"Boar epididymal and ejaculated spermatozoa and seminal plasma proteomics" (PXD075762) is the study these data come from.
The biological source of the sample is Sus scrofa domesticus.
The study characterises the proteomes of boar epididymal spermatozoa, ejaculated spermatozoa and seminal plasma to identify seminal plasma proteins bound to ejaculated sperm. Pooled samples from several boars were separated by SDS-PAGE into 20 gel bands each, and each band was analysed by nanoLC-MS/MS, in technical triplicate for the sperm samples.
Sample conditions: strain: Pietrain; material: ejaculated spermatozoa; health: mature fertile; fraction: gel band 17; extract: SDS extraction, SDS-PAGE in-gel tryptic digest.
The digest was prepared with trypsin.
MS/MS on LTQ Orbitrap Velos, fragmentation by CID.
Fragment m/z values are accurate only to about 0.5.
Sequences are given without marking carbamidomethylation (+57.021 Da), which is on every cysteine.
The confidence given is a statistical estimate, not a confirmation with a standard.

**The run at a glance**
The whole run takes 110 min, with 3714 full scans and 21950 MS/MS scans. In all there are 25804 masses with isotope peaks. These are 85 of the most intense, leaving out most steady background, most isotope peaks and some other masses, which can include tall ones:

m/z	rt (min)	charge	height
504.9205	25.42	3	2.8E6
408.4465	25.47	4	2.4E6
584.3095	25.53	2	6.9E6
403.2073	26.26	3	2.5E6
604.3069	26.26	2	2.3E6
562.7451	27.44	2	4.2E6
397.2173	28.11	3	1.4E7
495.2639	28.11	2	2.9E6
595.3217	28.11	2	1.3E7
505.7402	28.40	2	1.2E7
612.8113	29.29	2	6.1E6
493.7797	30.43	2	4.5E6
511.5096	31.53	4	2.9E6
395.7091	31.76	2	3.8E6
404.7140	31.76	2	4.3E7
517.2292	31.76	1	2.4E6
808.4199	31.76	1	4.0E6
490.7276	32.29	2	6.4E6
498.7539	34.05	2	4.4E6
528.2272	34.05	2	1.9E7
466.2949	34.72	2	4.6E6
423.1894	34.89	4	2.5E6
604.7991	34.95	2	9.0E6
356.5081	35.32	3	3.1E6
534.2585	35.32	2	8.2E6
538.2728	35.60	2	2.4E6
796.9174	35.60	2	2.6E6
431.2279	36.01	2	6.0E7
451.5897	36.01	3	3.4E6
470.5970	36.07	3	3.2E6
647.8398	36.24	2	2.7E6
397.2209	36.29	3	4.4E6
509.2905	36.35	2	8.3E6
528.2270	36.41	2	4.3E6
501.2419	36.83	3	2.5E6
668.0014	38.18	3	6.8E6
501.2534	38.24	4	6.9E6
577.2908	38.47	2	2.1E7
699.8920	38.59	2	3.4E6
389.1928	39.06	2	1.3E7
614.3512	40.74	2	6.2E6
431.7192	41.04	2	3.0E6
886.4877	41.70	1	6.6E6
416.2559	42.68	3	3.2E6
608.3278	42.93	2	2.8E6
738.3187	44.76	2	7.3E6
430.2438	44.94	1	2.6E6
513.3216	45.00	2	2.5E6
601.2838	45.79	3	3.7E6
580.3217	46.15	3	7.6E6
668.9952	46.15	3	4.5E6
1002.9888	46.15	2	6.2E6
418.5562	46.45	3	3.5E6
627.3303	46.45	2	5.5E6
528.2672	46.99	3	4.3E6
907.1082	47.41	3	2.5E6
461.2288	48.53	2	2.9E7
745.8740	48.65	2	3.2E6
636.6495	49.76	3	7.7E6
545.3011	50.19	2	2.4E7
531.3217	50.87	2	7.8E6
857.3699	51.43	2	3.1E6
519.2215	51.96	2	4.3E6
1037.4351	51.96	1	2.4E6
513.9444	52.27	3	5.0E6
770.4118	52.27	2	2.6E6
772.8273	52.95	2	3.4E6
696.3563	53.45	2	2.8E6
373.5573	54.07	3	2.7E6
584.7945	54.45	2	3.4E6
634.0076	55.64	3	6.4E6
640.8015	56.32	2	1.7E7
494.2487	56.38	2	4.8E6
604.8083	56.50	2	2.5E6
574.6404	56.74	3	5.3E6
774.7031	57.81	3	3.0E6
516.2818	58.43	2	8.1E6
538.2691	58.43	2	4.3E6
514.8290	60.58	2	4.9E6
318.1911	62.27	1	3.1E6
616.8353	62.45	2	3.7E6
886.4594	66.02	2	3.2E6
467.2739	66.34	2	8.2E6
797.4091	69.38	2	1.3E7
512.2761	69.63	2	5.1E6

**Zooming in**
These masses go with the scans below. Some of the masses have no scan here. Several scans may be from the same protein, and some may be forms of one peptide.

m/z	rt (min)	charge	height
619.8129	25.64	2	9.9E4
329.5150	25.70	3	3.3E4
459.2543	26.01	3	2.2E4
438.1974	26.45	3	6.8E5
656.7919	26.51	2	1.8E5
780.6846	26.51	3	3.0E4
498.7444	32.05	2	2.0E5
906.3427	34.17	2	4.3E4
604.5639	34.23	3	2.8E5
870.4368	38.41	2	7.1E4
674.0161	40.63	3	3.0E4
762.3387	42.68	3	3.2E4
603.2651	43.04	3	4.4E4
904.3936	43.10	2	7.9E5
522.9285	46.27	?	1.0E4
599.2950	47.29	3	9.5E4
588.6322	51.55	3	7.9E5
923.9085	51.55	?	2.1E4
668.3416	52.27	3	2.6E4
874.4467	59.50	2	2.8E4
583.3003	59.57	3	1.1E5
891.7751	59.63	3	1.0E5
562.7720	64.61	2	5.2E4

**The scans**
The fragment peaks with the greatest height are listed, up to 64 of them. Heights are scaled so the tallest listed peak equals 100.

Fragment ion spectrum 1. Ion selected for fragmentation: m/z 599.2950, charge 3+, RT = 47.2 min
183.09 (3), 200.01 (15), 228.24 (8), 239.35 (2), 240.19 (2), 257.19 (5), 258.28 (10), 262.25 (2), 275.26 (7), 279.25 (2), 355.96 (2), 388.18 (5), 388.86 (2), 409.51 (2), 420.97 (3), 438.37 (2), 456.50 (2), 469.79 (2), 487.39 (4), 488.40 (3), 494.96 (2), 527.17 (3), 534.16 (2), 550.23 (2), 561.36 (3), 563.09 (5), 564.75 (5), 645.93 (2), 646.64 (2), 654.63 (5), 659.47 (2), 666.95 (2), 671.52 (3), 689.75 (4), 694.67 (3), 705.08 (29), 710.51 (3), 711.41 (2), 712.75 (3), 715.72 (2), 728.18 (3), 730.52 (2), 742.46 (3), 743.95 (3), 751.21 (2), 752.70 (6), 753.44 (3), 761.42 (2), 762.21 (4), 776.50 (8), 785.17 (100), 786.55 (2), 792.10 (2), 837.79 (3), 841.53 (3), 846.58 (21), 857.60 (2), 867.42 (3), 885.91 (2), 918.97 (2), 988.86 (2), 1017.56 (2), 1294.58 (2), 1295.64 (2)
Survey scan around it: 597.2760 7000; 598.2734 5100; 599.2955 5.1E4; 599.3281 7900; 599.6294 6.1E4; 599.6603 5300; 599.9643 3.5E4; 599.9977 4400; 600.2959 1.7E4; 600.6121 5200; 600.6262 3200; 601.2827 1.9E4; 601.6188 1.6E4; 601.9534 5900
ID: NLCTW[Dioxidation]TILM[Oxidation]KPDQK
Probability: 75%
Other possibilities: something unlisted (25%)
Source protein: Major seminal plasma glycoprotein PSP-II (P35496), if the peptide is right
What each peak is:
* 275.26 = y2
* 487.39 = y4
* 438.37 = y7++
* 654.63 = y10++
* 705.08 = y11++
* 785.17 = y12++
* 841.53 = y13++
* 228.24 = b2
* 388.18 = b3
* 761.42 = b12++
* 257.19 = y2-H2O
* 258.28 = y2-NH3
* 200.01 = a2

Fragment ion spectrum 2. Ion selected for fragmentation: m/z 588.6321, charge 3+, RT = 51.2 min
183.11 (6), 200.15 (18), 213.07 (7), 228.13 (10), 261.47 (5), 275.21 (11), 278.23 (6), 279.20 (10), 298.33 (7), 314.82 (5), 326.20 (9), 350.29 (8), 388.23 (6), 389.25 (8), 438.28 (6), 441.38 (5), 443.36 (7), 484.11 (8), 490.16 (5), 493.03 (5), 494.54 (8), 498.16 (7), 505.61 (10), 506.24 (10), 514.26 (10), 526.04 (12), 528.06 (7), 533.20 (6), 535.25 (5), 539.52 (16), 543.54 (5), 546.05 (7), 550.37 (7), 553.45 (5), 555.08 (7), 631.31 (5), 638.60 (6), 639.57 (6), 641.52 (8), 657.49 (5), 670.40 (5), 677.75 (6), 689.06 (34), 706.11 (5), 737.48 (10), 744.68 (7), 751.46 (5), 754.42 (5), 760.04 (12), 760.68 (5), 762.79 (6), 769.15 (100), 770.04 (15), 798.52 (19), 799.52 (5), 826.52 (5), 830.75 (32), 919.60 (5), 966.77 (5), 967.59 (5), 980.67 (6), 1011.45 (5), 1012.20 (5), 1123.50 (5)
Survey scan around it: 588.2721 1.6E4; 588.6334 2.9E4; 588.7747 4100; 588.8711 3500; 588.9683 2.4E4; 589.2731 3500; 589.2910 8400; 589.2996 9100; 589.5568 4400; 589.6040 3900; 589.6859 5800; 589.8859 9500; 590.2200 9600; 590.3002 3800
ID: NLCTWTILM[Oxidation]KPDQK
Probability: 60%
Other possibilities: NLCTWTILMKP[Oxidation]DQK (15%); something unlisted (25%)
Positional isomers that this scan does not fully resolve.
Source protein: Major seminal plasma glycoprotein PSP-II (P35496), if the peptide is right
What each peak is, assuming the first:
* 275.21 = y2
* 438.28 = y7++
* 638.60 = y10++
* 689.06 = y11++
* 769.15 = y12++
* 228.13 = b2
* 388.23 = b3
* 760.04 = y12-H2O++
* 200.15 = a2

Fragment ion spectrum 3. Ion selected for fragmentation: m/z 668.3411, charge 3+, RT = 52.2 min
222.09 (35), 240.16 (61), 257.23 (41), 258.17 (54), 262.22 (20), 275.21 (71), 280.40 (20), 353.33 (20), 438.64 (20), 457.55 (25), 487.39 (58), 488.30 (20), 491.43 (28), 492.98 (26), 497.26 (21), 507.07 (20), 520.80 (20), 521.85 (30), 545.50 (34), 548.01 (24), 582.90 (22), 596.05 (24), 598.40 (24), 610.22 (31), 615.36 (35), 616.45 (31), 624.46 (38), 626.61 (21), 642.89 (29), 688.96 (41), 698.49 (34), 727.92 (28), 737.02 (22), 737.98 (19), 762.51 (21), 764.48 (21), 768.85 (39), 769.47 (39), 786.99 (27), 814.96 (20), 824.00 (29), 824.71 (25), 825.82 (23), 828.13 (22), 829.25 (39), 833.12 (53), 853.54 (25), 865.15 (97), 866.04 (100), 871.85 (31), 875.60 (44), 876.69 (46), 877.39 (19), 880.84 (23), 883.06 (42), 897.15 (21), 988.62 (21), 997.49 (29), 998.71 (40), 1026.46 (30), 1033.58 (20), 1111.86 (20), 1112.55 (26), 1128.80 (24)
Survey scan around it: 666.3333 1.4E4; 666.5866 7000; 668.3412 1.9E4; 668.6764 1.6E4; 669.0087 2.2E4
ID: [Gln->pyro-Glu]-QKNLCTWTILM[Oxidation]KPDQK
Probability: 99%
Source protein: Major seminal plasma glycoprotein PSP-II (P35496)
What each peak is:
* 275.21 = y2
* 487.39 = y4
* 615.36 = y5
* 762.51 = y6
* 875.60 = y7
* 988.62 = y8
* 545.50 = y9++
* 688.96 = y11++
* 768.85 = y12++
* 240.16 = b2
* 865.15 = b14++
* 257.23 = y2-H2O
* 997.49 = b8-H2O
* 488.30 = y4 M+1

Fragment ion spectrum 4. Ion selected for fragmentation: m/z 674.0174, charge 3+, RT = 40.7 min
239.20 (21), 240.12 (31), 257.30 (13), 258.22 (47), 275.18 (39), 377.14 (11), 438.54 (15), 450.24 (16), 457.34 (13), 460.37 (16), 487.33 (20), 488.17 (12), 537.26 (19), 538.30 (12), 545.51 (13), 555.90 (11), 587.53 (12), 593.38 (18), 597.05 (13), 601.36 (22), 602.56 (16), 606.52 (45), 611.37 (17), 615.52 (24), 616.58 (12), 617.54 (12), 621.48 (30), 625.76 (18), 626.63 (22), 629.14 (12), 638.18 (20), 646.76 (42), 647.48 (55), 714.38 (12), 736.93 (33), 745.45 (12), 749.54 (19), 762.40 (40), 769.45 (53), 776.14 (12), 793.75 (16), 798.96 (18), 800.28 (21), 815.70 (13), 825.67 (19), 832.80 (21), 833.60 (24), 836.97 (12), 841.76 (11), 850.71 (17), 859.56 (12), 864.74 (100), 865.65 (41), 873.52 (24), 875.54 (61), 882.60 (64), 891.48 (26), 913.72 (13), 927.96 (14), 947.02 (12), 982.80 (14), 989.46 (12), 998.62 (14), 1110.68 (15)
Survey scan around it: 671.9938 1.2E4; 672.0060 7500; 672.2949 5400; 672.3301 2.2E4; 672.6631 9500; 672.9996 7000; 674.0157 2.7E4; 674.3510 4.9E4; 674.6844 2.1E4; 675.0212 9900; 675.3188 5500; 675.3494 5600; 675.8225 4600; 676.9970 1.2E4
Against scan 3, this peptide measures about 17.03 Da heavier. Shared peaks include that scan's y2, y4, y5, y6, y7 and y9++.
ID: QKNLCTWTILM[Oxidation]KPDQK
Probability: 99%
Source protein: Major seminal plasma glycoprotein PSP-II (P35496)
What each peak is:
* 275.18 = y2
* 487.33 = y4
* 615.52 = y5
* 762.40 = y6
* 875.54 = y7
* 438.54 = y7++
* 545.51 = y9++
* 825.67 = y13++
* 882.60 = y14++
* 745.45 = b6
* 258.22 = y2-NH3
* 239.20 = b2-H2O
* 864.74 = b14-H2O++
* 257.30 = b2 or y2-H2O
* 873.52 = b14++ or y14-H2O++
* 616.58 = y5 M+1

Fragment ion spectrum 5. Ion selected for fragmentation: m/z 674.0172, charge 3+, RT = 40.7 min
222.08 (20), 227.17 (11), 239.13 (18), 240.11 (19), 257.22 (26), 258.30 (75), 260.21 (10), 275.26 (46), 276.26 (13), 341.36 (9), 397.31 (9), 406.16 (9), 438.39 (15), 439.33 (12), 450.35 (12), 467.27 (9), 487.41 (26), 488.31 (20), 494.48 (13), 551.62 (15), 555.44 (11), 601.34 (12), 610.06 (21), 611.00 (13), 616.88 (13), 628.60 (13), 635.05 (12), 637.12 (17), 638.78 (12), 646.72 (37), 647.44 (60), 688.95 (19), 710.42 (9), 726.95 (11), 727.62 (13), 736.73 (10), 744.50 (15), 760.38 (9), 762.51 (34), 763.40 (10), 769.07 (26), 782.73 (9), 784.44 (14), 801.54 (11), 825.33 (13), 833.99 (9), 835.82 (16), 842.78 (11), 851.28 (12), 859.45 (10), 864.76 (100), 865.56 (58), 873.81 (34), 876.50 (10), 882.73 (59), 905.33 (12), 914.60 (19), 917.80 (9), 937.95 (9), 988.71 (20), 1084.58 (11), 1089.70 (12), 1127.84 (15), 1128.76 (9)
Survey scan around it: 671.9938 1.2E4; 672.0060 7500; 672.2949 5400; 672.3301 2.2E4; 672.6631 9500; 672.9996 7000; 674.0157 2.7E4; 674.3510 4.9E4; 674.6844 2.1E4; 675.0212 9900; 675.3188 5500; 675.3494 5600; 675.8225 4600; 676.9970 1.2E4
The same precursor as scan 4 and at about the same time. The peaks in common include that scan's y2, y4, y6, y7++ and y14++.
ID: QKNLCTWTILM[Oxidation]KPDQK
Probability: 99%
Source protein: Major seminal plasma glycoprotein PSP-II (P35496)
What each peak is:
* 275.26 = y2
* 487.41 = y4
* 762.51 = y6
* 438.39 = y7++
* 988.71 = y8
* 1089.70 = y9
* 638.78 = y10++
* 688.95 = y11++
* 769.07 = y12++
* 882.73 = y14++
* 257.22 = b2
* 873.81 = b14++
* 744.50 = y6-H2O
* 864.76 = b14-H2O++
* 763.40 = y6 M+1

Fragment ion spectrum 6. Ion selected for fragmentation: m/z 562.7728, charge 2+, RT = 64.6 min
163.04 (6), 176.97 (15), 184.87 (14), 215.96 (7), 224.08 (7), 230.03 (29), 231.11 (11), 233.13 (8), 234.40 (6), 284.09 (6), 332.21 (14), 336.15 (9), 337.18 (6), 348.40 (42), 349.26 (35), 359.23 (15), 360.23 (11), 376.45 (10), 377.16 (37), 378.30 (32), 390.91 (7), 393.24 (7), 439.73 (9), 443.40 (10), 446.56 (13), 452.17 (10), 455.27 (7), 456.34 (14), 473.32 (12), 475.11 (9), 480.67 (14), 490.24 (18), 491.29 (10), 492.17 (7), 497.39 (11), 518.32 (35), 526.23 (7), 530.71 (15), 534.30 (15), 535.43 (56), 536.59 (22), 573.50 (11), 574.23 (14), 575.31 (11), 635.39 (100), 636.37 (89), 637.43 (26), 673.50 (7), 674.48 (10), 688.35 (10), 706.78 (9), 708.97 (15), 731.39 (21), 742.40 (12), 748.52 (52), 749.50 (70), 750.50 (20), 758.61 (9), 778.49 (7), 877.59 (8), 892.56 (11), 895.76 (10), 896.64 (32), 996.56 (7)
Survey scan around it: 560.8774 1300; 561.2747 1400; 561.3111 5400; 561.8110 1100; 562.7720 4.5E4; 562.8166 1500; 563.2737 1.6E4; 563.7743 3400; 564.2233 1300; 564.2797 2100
ID: NN[Deamidated]FLTWNSK
Probability: 70%
Other possibilities: N[Deamidated]NFLTWNSK (30%)
Positional isomers that this scan does not fully resolve.
Source protein: Rerating family member 4 (REG4, A0A8D1F7Q1)
What each peak is, assuming the first:
* 348.40 = y3
* 534.30 = y4
* 635.39 = y5
* 748.52 = y6
* 230.03 = b2
* 377.16 = b3
* 490.24 = b4
* 731.39 = y6-NH3
* 359.23 = b3-H2O
* 473.32 = b4-NH3
* 574.23 = b5-NH3

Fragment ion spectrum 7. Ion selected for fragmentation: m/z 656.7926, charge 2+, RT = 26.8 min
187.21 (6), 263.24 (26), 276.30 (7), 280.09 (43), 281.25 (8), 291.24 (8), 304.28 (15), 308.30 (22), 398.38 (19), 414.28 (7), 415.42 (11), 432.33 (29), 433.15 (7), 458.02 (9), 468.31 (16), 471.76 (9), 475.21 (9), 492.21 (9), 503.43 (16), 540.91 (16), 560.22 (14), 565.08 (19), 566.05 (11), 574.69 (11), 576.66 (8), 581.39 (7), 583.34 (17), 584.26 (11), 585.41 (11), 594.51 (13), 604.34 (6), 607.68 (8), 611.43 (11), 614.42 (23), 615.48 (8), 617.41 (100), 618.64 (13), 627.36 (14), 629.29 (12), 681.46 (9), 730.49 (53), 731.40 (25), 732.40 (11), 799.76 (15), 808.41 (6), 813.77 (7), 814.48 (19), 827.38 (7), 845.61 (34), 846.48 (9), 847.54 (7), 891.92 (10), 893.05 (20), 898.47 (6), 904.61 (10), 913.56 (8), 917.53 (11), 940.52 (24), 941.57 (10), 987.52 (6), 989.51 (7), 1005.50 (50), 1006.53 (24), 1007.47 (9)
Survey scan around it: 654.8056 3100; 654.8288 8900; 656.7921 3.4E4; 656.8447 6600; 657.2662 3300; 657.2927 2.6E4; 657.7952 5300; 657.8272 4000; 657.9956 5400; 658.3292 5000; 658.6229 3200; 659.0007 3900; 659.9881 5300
ID: CFCDLGKQER
Probability: 99%
Source protein: Thrombospondin type 1 domain containing 8 (A0A8D0T1I1)
What each peak is:
* 304.28 = y2
* 432.33 = y3
* 560.22 = y4
* 617.41 = y5
* 730.49 = y6
* 845.61 = y7
* 1005.50 = y8
* 503.43 = y8++
* 308.30 = b2
* 468.31 = b3
* 583.34 = b4
* 987.52 = y8-H2O
* 291.24 = b2-NH3
* 280.09 = a2
* 433.15 = y3 M+1
* 731.40 = y6 M+1
* 846.48 = y7 M+1
* 1006.53 = y8 M+1

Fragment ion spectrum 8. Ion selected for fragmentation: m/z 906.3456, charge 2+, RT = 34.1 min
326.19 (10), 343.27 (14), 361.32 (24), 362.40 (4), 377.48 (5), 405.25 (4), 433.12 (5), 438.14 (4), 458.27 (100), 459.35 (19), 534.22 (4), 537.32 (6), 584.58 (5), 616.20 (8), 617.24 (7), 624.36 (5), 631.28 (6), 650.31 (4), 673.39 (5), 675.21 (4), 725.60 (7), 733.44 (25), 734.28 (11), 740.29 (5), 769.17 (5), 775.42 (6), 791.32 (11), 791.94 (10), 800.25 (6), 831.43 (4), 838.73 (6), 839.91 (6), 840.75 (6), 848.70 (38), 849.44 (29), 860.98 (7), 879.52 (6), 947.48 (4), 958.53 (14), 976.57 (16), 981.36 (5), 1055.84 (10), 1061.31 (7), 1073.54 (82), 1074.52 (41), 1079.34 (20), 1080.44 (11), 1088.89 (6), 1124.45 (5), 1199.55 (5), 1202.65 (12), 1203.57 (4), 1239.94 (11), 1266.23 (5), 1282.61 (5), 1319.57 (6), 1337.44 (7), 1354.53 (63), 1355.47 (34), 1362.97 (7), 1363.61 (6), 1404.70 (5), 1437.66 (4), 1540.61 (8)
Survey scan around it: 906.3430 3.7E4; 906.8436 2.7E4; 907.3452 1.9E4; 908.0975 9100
ID: DCSSCEPKDCDWRP
Probability: 99%
Source protein: Thrombospondin type 1 domain containing 8 (A0A8D0T1I1)
What each peak is:
* 458.27 = y3
* 733.44 = y5
* 976.57 = y7
* 1073.54 = y8
* 537.32 = y8++
* 1202.65 = y9
* 725.60 = y11++
* 1079.34 = b9
* 1354.53 = b11
* 1540.61 = b12
* 831.43 = y6-NH3
* 958.53 = y7-H2O
* 947.48 = b8-NH3
* 1337.44 = b11-NH3
* 848.70 = y13++ or b13++
* 459.35 = y3 M+1
* 734.28 = y5 M+1
* 1074.52 = y8 M+1
* 1080.44 = b9 M+1
* 1203.57 = y9 M+1
* 1355.47 = b11 M+1

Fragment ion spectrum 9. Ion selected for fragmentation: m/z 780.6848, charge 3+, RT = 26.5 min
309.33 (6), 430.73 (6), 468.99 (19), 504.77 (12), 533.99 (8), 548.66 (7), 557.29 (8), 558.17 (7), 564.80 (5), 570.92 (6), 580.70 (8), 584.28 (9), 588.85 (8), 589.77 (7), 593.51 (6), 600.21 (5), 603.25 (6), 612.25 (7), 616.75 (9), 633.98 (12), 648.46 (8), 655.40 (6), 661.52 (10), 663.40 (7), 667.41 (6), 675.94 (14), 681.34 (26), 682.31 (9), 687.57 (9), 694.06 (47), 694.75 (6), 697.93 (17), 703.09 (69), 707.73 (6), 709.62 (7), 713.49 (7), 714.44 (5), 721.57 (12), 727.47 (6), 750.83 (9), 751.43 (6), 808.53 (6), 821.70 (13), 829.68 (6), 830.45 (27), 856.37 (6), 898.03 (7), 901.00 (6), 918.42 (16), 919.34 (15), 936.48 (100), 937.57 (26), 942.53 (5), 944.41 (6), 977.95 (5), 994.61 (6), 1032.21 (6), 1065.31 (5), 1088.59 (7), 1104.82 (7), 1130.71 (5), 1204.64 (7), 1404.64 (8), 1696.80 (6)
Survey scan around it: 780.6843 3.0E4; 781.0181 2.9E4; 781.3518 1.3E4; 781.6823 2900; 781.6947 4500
ID: TRDPTEESCGAEAPGTPPGEGPK
Probability: 90%
Source protein: Complex 1 LYR protein domain-containing protein (A0A8D1RUJ5)
What each peak is:
* 584.28 = y6
* 681.34 = y7
* 936.48 = y10
* 468.99 = y10++
* 1204.64 = b11
* 667.41 = b12++
* 1404.64 = b13
* 703.09 = b13++
* 751.43 = b14++
* 830.45 = b16++
* 663.40 = y7-H2O
* 694.06 = b13-H2O++
* 1088.59 = b22-H2O++
* 918.42 = y10-H2O or b18-H2O++
* 937.57 = y10 M+1

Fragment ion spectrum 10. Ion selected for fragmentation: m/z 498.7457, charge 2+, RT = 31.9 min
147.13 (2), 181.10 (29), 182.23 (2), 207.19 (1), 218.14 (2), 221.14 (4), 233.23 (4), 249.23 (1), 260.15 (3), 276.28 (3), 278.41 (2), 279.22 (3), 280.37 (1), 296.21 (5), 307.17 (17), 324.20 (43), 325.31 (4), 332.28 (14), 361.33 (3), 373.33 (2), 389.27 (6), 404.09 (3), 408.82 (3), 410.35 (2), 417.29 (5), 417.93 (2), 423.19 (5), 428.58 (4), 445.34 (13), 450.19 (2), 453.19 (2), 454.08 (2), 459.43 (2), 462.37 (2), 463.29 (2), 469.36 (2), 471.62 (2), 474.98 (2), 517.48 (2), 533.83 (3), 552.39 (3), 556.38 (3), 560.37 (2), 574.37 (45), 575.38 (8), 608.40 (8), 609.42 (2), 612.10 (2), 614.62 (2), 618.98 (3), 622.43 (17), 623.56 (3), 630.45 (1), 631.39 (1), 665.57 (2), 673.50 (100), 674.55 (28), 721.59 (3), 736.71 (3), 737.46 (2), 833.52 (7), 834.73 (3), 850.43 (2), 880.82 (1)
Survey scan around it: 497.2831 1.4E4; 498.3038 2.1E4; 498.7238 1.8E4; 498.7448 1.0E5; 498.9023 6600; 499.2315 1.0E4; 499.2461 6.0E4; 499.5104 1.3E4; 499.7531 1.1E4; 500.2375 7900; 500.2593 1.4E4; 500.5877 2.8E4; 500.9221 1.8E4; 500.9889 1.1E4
ID: YCVEINAK
Probability: 99%
Source protein: Rerating family member 4 (REG4, A0A8D1F7Q1)
What each peak is:
* 218.14 = y2
* 332.28 = y3
* 445.34 = y4
* 574.37 = y5
* 673.50 = y6
* 417.29 = y7++
* 324.20 = b2
* 423.19 = b3
* 552.39 = b4
* 850.43 = b7
* 556.38 = y5-H2O
* 307.17 = b2-NH3
* 296.21 = a2
* 575.38 = y5 M+1
* 674.55 = y6 M+1

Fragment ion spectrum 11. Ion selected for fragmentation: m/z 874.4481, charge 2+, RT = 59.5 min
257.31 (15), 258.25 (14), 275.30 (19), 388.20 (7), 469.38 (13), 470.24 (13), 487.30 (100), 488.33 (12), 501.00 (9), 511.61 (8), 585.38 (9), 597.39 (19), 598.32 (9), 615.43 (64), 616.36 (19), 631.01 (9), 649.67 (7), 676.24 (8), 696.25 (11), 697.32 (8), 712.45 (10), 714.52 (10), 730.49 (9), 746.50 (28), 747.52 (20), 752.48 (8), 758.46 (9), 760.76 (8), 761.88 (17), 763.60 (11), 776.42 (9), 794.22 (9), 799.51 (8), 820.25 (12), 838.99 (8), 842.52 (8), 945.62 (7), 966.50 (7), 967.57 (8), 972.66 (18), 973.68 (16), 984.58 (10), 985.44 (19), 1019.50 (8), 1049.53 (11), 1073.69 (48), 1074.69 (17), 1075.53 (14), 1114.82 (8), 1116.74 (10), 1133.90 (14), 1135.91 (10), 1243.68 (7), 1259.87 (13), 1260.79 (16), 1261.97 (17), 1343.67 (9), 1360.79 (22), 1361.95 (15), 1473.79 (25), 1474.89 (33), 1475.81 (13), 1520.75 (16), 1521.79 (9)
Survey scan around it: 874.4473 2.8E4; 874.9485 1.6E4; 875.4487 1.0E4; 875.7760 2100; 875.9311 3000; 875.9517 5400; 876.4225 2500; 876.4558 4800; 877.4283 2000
Relative to scan 4, the neutral mass is about 272.15 Da lighter. The peaks in common include that scan's y2, y4 and y5.
ID: NLCTWTILMKPDQK
Probability: 99%
Source protein: Major seminal plasma glycoprotein PSP-II (P35496)
What each peak is:
* 275.30 = y2
* 487.30 = y4
* 615.43 = y5
* 746.50 = y6
* 972.66 = y8
* 1073.69 = y9
* 1259.87 = y10
* 1360.79 = y11
* 1520.75 = y12
* 388.20 = b3
* 776.42 = b6
* 1473.79 = b12
* 257.31 = y2-H2O
* 469.38 = y4-H2O
* 470.24 = y4-NH3
* 597.39 = y5-H2O
* 842.52 = y7-NH3
* 758.46 = b6-H2O
* 984.58 = b8-H2O
* 1243.68 = b10-H2O
* 488.33 = y4 M+1
* 598.32 = y5-H2O M+1
* 616.36 = y5 M+1
* 1074.69 = y9 M+1
* 1361.95 = y11 M+1
* 1521.79 = y12 M+1

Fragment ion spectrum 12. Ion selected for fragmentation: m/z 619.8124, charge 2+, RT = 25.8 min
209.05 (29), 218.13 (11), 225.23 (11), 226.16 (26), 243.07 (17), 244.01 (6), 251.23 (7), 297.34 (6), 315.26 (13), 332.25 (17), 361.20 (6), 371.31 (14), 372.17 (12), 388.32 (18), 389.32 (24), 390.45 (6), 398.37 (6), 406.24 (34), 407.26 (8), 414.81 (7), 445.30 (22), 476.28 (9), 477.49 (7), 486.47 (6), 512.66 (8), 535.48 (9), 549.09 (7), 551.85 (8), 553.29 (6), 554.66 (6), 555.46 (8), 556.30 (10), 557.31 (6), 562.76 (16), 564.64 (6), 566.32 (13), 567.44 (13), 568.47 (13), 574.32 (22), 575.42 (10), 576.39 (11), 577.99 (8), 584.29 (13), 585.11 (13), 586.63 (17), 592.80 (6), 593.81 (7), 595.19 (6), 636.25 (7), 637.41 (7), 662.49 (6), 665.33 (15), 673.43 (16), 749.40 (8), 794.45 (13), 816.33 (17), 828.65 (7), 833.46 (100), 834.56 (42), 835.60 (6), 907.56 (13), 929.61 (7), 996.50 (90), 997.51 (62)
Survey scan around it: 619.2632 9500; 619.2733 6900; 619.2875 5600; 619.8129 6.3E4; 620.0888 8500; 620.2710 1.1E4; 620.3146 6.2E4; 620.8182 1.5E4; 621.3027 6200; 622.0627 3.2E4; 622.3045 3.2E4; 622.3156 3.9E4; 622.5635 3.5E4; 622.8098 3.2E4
Relative to scan 10, this peptide measures about 242.13 Da heavier. Recurring here: that scan's y2, y3, y4, y5 and y6. Shifted by that mass: scan 10's b2 to 566.32 (b4 here), b3 to 665.33 (b5 here), b4 to 794.45 (b6 here).
ID: NKYCVEINAK
Probability: 99%
Source protein: Rerating family member 4 (REG4, A0A8D1F7Q1)
What each peak is:
* 218.13 = y2
* 332.25 = y3
* 445.30 = y4
* 574.32 = y5
* 673.43 = y6
* 833.46 = y7
* 996.50 = y8
* 562.76 = y9++
* 243.07 = b2
* 406.24 = b3
* 566.32 = b4
* 665.33 = b5
* 794.45 = b6
* 907.56 = b7
* 315.26 = y3-NH3
* 556.30 = y5-H2O
* 225.23 = b2-H2O
* 226.16 = b2-NH3
* 388.32 = b3-H2O
* 637.41 = a5
* 407.26 = b3 M+1
* 575.42 = y5 M+1
* 834.56 = y7 M+1
* 997.51 = y8 M+1

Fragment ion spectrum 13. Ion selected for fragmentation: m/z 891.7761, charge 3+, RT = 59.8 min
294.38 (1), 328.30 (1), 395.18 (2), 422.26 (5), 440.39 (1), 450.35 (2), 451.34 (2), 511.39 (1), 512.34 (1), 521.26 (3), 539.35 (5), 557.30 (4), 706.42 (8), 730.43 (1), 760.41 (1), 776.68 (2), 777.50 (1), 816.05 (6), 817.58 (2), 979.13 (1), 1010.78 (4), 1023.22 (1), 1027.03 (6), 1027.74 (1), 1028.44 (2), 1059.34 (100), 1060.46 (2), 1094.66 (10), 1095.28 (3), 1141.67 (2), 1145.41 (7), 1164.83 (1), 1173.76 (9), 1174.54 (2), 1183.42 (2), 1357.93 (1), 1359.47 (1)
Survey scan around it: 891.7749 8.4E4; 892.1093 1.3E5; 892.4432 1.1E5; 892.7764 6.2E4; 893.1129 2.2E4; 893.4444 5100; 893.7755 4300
ID: EVVGTAPGPVFM[Oxidation]DSENLVQVRPCR
Probability: 90%
Source protein: Thrombospondin type 1 domain containing 8 (A0A8D0T1I1)
What each peak is:
* 1059.34 = y18++
* 706.42 = y18+++
* 1094.66 = y19++
* 1145.41 = y20++
* 1173.76 = y21++
* 816.05 = y22+++
* 557.30 = b6
* 539.35 = b6-H2O

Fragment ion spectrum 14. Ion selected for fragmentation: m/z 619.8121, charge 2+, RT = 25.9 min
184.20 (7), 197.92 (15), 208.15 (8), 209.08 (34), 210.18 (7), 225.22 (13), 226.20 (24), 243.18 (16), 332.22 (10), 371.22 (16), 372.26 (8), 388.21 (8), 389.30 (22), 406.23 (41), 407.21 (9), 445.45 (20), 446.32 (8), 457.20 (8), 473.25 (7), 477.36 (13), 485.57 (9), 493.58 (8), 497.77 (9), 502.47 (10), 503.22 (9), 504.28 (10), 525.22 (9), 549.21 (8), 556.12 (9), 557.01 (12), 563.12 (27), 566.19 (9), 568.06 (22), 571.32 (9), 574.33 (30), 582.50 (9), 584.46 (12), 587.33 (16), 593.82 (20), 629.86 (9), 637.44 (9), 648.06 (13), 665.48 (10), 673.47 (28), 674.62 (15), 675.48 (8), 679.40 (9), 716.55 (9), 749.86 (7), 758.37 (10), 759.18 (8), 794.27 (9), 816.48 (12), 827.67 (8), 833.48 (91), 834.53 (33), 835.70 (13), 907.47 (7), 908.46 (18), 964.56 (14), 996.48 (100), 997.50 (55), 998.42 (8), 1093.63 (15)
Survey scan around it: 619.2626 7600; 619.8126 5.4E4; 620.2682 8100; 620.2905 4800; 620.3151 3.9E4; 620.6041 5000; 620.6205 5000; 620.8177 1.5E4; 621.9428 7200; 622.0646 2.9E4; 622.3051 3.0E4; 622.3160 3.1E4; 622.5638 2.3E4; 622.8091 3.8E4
Same precursor as scan 12 and at about the same time. The peaks in common include scan 12's b6, b7, y3, y5, y6, y7, y8 and y9++.
ID: NKYCVEINAK
Probability: 99%
Source protein: Rerating family member 4 (REG4, A0A8D1F7Q1)
What each peak is:
* 332.22 = y3
* 574.33 = y5
* 673.47 = y6
* 833.48 = y7
* 996.48 = y8
* 563.12 = y9++
* 243.18 = b2
* 406.23 = b3
* 566.19 = b4
* 665.48 = b5
* 794.27 = b6
* 907.47 = b7
* 225.22 = b2-H2O
* 226.20 = b2-NH3
* 388.21 = b3-H2O
* 389.30 = b3-NH3
* 549.21 = b4-NH3
* 407.21 = b3 M+1
* 674.62 = y6 M+1
* 834.53 = y7 M+1
* 997.50 = y8 M+1

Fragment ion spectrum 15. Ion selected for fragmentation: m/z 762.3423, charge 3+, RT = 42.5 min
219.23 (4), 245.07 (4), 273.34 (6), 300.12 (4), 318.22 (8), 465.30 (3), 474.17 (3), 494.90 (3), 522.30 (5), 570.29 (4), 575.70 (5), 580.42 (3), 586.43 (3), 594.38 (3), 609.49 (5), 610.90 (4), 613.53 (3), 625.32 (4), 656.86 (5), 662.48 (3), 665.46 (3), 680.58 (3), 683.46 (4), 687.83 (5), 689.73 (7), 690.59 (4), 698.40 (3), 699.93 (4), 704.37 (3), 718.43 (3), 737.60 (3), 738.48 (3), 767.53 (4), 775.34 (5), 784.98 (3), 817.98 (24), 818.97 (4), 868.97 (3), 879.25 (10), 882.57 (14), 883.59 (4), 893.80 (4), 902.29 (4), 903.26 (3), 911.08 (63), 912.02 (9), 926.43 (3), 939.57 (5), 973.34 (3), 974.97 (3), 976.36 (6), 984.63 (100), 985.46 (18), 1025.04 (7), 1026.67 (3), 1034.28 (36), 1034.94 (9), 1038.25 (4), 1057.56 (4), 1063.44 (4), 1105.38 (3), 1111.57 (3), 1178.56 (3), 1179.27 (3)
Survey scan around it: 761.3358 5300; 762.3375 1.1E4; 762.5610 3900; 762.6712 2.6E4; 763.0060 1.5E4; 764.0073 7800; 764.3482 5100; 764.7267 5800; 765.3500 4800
ID: FAVFGESSSSGTEM[Oxidation]N[Deamidated]NKNFSK
Probability: 45%
Other possibilities: FAVFGESSSSGTEM[Oxidation]NN[Deamidated]KNFSK (25%); FAVFGESSSSGTEM[Oxidation]NNKN[Deamidated]FSK (15%); something unlisted (15%)
Positional isomers that this scan does not fully resolve.
Source protein: Tubulin polymerization promoting protein family member 2 (TPPP2, A0A8D0QLY7)
What each peak is, assuming the first:
* 817.98 = y15++
* 882.57 = y16++
* 911.08 = y17++
* 984.63 = y18++
* 1034.28 = y19++
* 219.23 = b2
* 318.22 = b3
* 465.30 = b4
* 522.30 = b5
* 738.48 = b7
* 1026.67 = b19++

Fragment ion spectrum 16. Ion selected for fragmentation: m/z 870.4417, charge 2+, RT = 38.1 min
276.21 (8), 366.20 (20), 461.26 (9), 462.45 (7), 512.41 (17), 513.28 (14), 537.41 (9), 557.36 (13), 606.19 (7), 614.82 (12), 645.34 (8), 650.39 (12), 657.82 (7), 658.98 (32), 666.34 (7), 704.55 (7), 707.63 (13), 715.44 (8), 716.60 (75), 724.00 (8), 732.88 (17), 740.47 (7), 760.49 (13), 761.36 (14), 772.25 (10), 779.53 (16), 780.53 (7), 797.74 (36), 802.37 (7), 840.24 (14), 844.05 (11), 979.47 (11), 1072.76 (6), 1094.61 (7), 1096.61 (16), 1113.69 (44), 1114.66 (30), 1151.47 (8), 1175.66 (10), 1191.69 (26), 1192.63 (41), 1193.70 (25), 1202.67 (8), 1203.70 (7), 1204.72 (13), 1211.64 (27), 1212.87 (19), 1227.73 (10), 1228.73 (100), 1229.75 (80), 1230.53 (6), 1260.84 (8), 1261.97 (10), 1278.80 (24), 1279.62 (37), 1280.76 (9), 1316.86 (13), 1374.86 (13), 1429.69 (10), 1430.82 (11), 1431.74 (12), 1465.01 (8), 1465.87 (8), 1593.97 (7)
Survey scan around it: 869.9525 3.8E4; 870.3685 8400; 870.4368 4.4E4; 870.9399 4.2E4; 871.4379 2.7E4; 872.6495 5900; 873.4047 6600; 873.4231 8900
ID: none found

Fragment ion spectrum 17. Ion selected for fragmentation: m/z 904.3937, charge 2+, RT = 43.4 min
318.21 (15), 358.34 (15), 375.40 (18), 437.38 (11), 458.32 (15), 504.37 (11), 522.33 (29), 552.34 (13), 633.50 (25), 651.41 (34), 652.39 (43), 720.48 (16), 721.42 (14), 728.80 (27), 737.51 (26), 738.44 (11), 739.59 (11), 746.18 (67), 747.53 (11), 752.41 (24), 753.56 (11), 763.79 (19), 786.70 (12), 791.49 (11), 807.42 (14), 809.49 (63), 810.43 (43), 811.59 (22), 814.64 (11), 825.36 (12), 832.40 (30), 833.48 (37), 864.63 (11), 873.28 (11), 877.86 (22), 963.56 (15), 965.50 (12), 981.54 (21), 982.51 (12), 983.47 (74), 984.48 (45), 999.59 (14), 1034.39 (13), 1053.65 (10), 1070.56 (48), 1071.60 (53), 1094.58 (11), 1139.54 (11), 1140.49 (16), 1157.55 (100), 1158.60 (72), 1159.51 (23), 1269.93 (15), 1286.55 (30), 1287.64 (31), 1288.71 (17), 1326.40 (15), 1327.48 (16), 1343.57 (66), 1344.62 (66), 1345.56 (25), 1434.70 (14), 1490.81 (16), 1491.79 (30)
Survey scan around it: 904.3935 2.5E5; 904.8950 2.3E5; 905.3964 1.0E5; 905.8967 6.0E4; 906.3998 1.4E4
ID: FAVFGESSSSGTEM[Oxidation]NNK
Probability: 99%
Source protein: Tubulin polymerization promoting protein family member 2 (TPPP2, A0A8D0QLY7)
What each peak is:
* 375.40 = y3
* 752.41 = y6
* 809.49 = y7
* 983.47 = y9
* 1070.56 = y10
* 1157.55 = y11
* 1286.55 = y12
* 1343.57 = y13
* 1490.81 = y14
* 746.18 = y14++
* 318.21 = b3
* 738.44 = b7
* 825.36 = b8
* 999.59 = b10
* 791.49 = y7-H2O
* 965.50 = y9-H2O
* 1140.49 = y11-NH3
* 504.37 = b5-H2O
* 720.48 = b7-H2O
* 807.42 = b8-H2O
* 981.54 = b10-H2O
* 437.38 = a4
* 522.33 = y4 or b5
* 651.41 = b6 or y5
* 1139.54 = b12-H2O or y11-H2O
* 753.56 = y6 M+1
* 982.51 = b10-H2O M+1
* 984.48 = y9 M+1
* 1158.60 = y11 M+1
* 1344.62 = y13 M+1

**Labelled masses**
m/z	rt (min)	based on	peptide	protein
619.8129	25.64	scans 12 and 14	NKYCVEINAK	REG4
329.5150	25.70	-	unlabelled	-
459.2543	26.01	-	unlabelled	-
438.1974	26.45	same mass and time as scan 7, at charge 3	CFCDLGKQER	Thrombospondin type 1 domain containing 8 (A0A8D0T1I1)
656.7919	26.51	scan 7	CFCDLGKQER	Thrombospondin type 1 domain containing 8 (A0A8D0T1I1)
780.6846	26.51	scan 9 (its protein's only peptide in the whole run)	TRDPTEESCGAEAPGTPPGEGPK	Complex 1 LYR protein domain-containing protein (A0A8D1RUJ5) (rests on one peptide)
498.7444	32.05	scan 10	YCVEINAK	REG4
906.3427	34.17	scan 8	DCSSCEPKDCDWRP	Thrombospondin type 1 domain containing 8 (A0A8D0T1I1)
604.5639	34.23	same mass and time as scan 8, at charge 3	DCSSCEPKDCDWRP	Thrombospondin type 1 domain containing 8 (A0A8D0T1I1)
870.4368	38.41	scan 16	unlabelled	-
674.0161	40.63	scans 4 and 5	QKNLCTWTILM[Oxidation]KPDQK	Major seminal plasma glycoprotein PSP-II (P35496)
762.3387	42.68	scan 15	FAVFGESSSSGTEM[Oxidation]N[Deamidated]NKNFSK (site uncertain)	TPPP2
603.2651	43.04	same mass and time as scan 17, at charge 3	FAVFGESSSSGTEM[Oxidation]NNK	TPPP2
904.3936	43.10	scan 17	FAVFGESSSSGTEM[Oxidation]NNK	TPPP2
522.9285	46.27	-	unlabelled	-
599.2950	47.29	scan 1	NLCTW[Dioxidation]TILM[Oxidation]KPDQK (uncertain)	Major seminal plasma glycoprotein PSP-II (P35496), if the peptide is right
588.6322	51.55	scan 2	NLCTWTILM[Oxidation]KPDQK (uncertain)	Major seminal plasma glycoprotein PSP-II (P35496), if the peptide is right
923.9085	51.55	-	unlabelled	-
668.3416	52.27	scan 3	[Gln->pyro-Glu]-QKNLCTWTILM[Oxidation]KPDQK	Major seminal plasma glycoprotein PSP-II (P35496)
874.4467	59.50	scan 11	NLCTWTILMKPDQK	Major seminal plasma glycoprotein PSP-II (P35496)
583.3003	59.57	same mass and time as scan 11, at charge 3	NLCTWTILMKPDQK	Major seminal plasma glycoprotein PSP-II (P35496)
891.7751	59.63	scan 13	EVVGTAPGPVFM[Oxidation]DSENLVQVRPCR	Thrombospondin type 1 domain containing 8 (A0A8D0T1I1)
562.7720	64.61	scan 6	NN[Deamidated]FLTWNSK (site uncertain)	REG4

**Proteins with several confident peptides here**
- Scans 3, 4, 5 and 11: 2 peptides of Major seminal plasma glycoprotein PSP-II (P35496). These scans cover residues 47-62 of its 137 residues. Scans 1 and 2 may belong here too.
- Scans 6, 10, 12 and 14: 3 peptides of Rerating family member 4 (REG4, A0A8D1F7Q1). These scans cover residues 126-144 of its 158 residues.
- Scans 7, 8 and 13: 3 peptides of Thrombospondin type 1 domain containing 8 (A0A8D0T1I1). These scans cover residues 65-74, 77-100 and 103-116 of its 116 residues.
- Scans 15 and 17: 2 peptides of Tubulin polymerization promoting protein family member 2 (TPPP2, A0A8D0QLY7). These scans cover residues 12-32 of its 171 residues.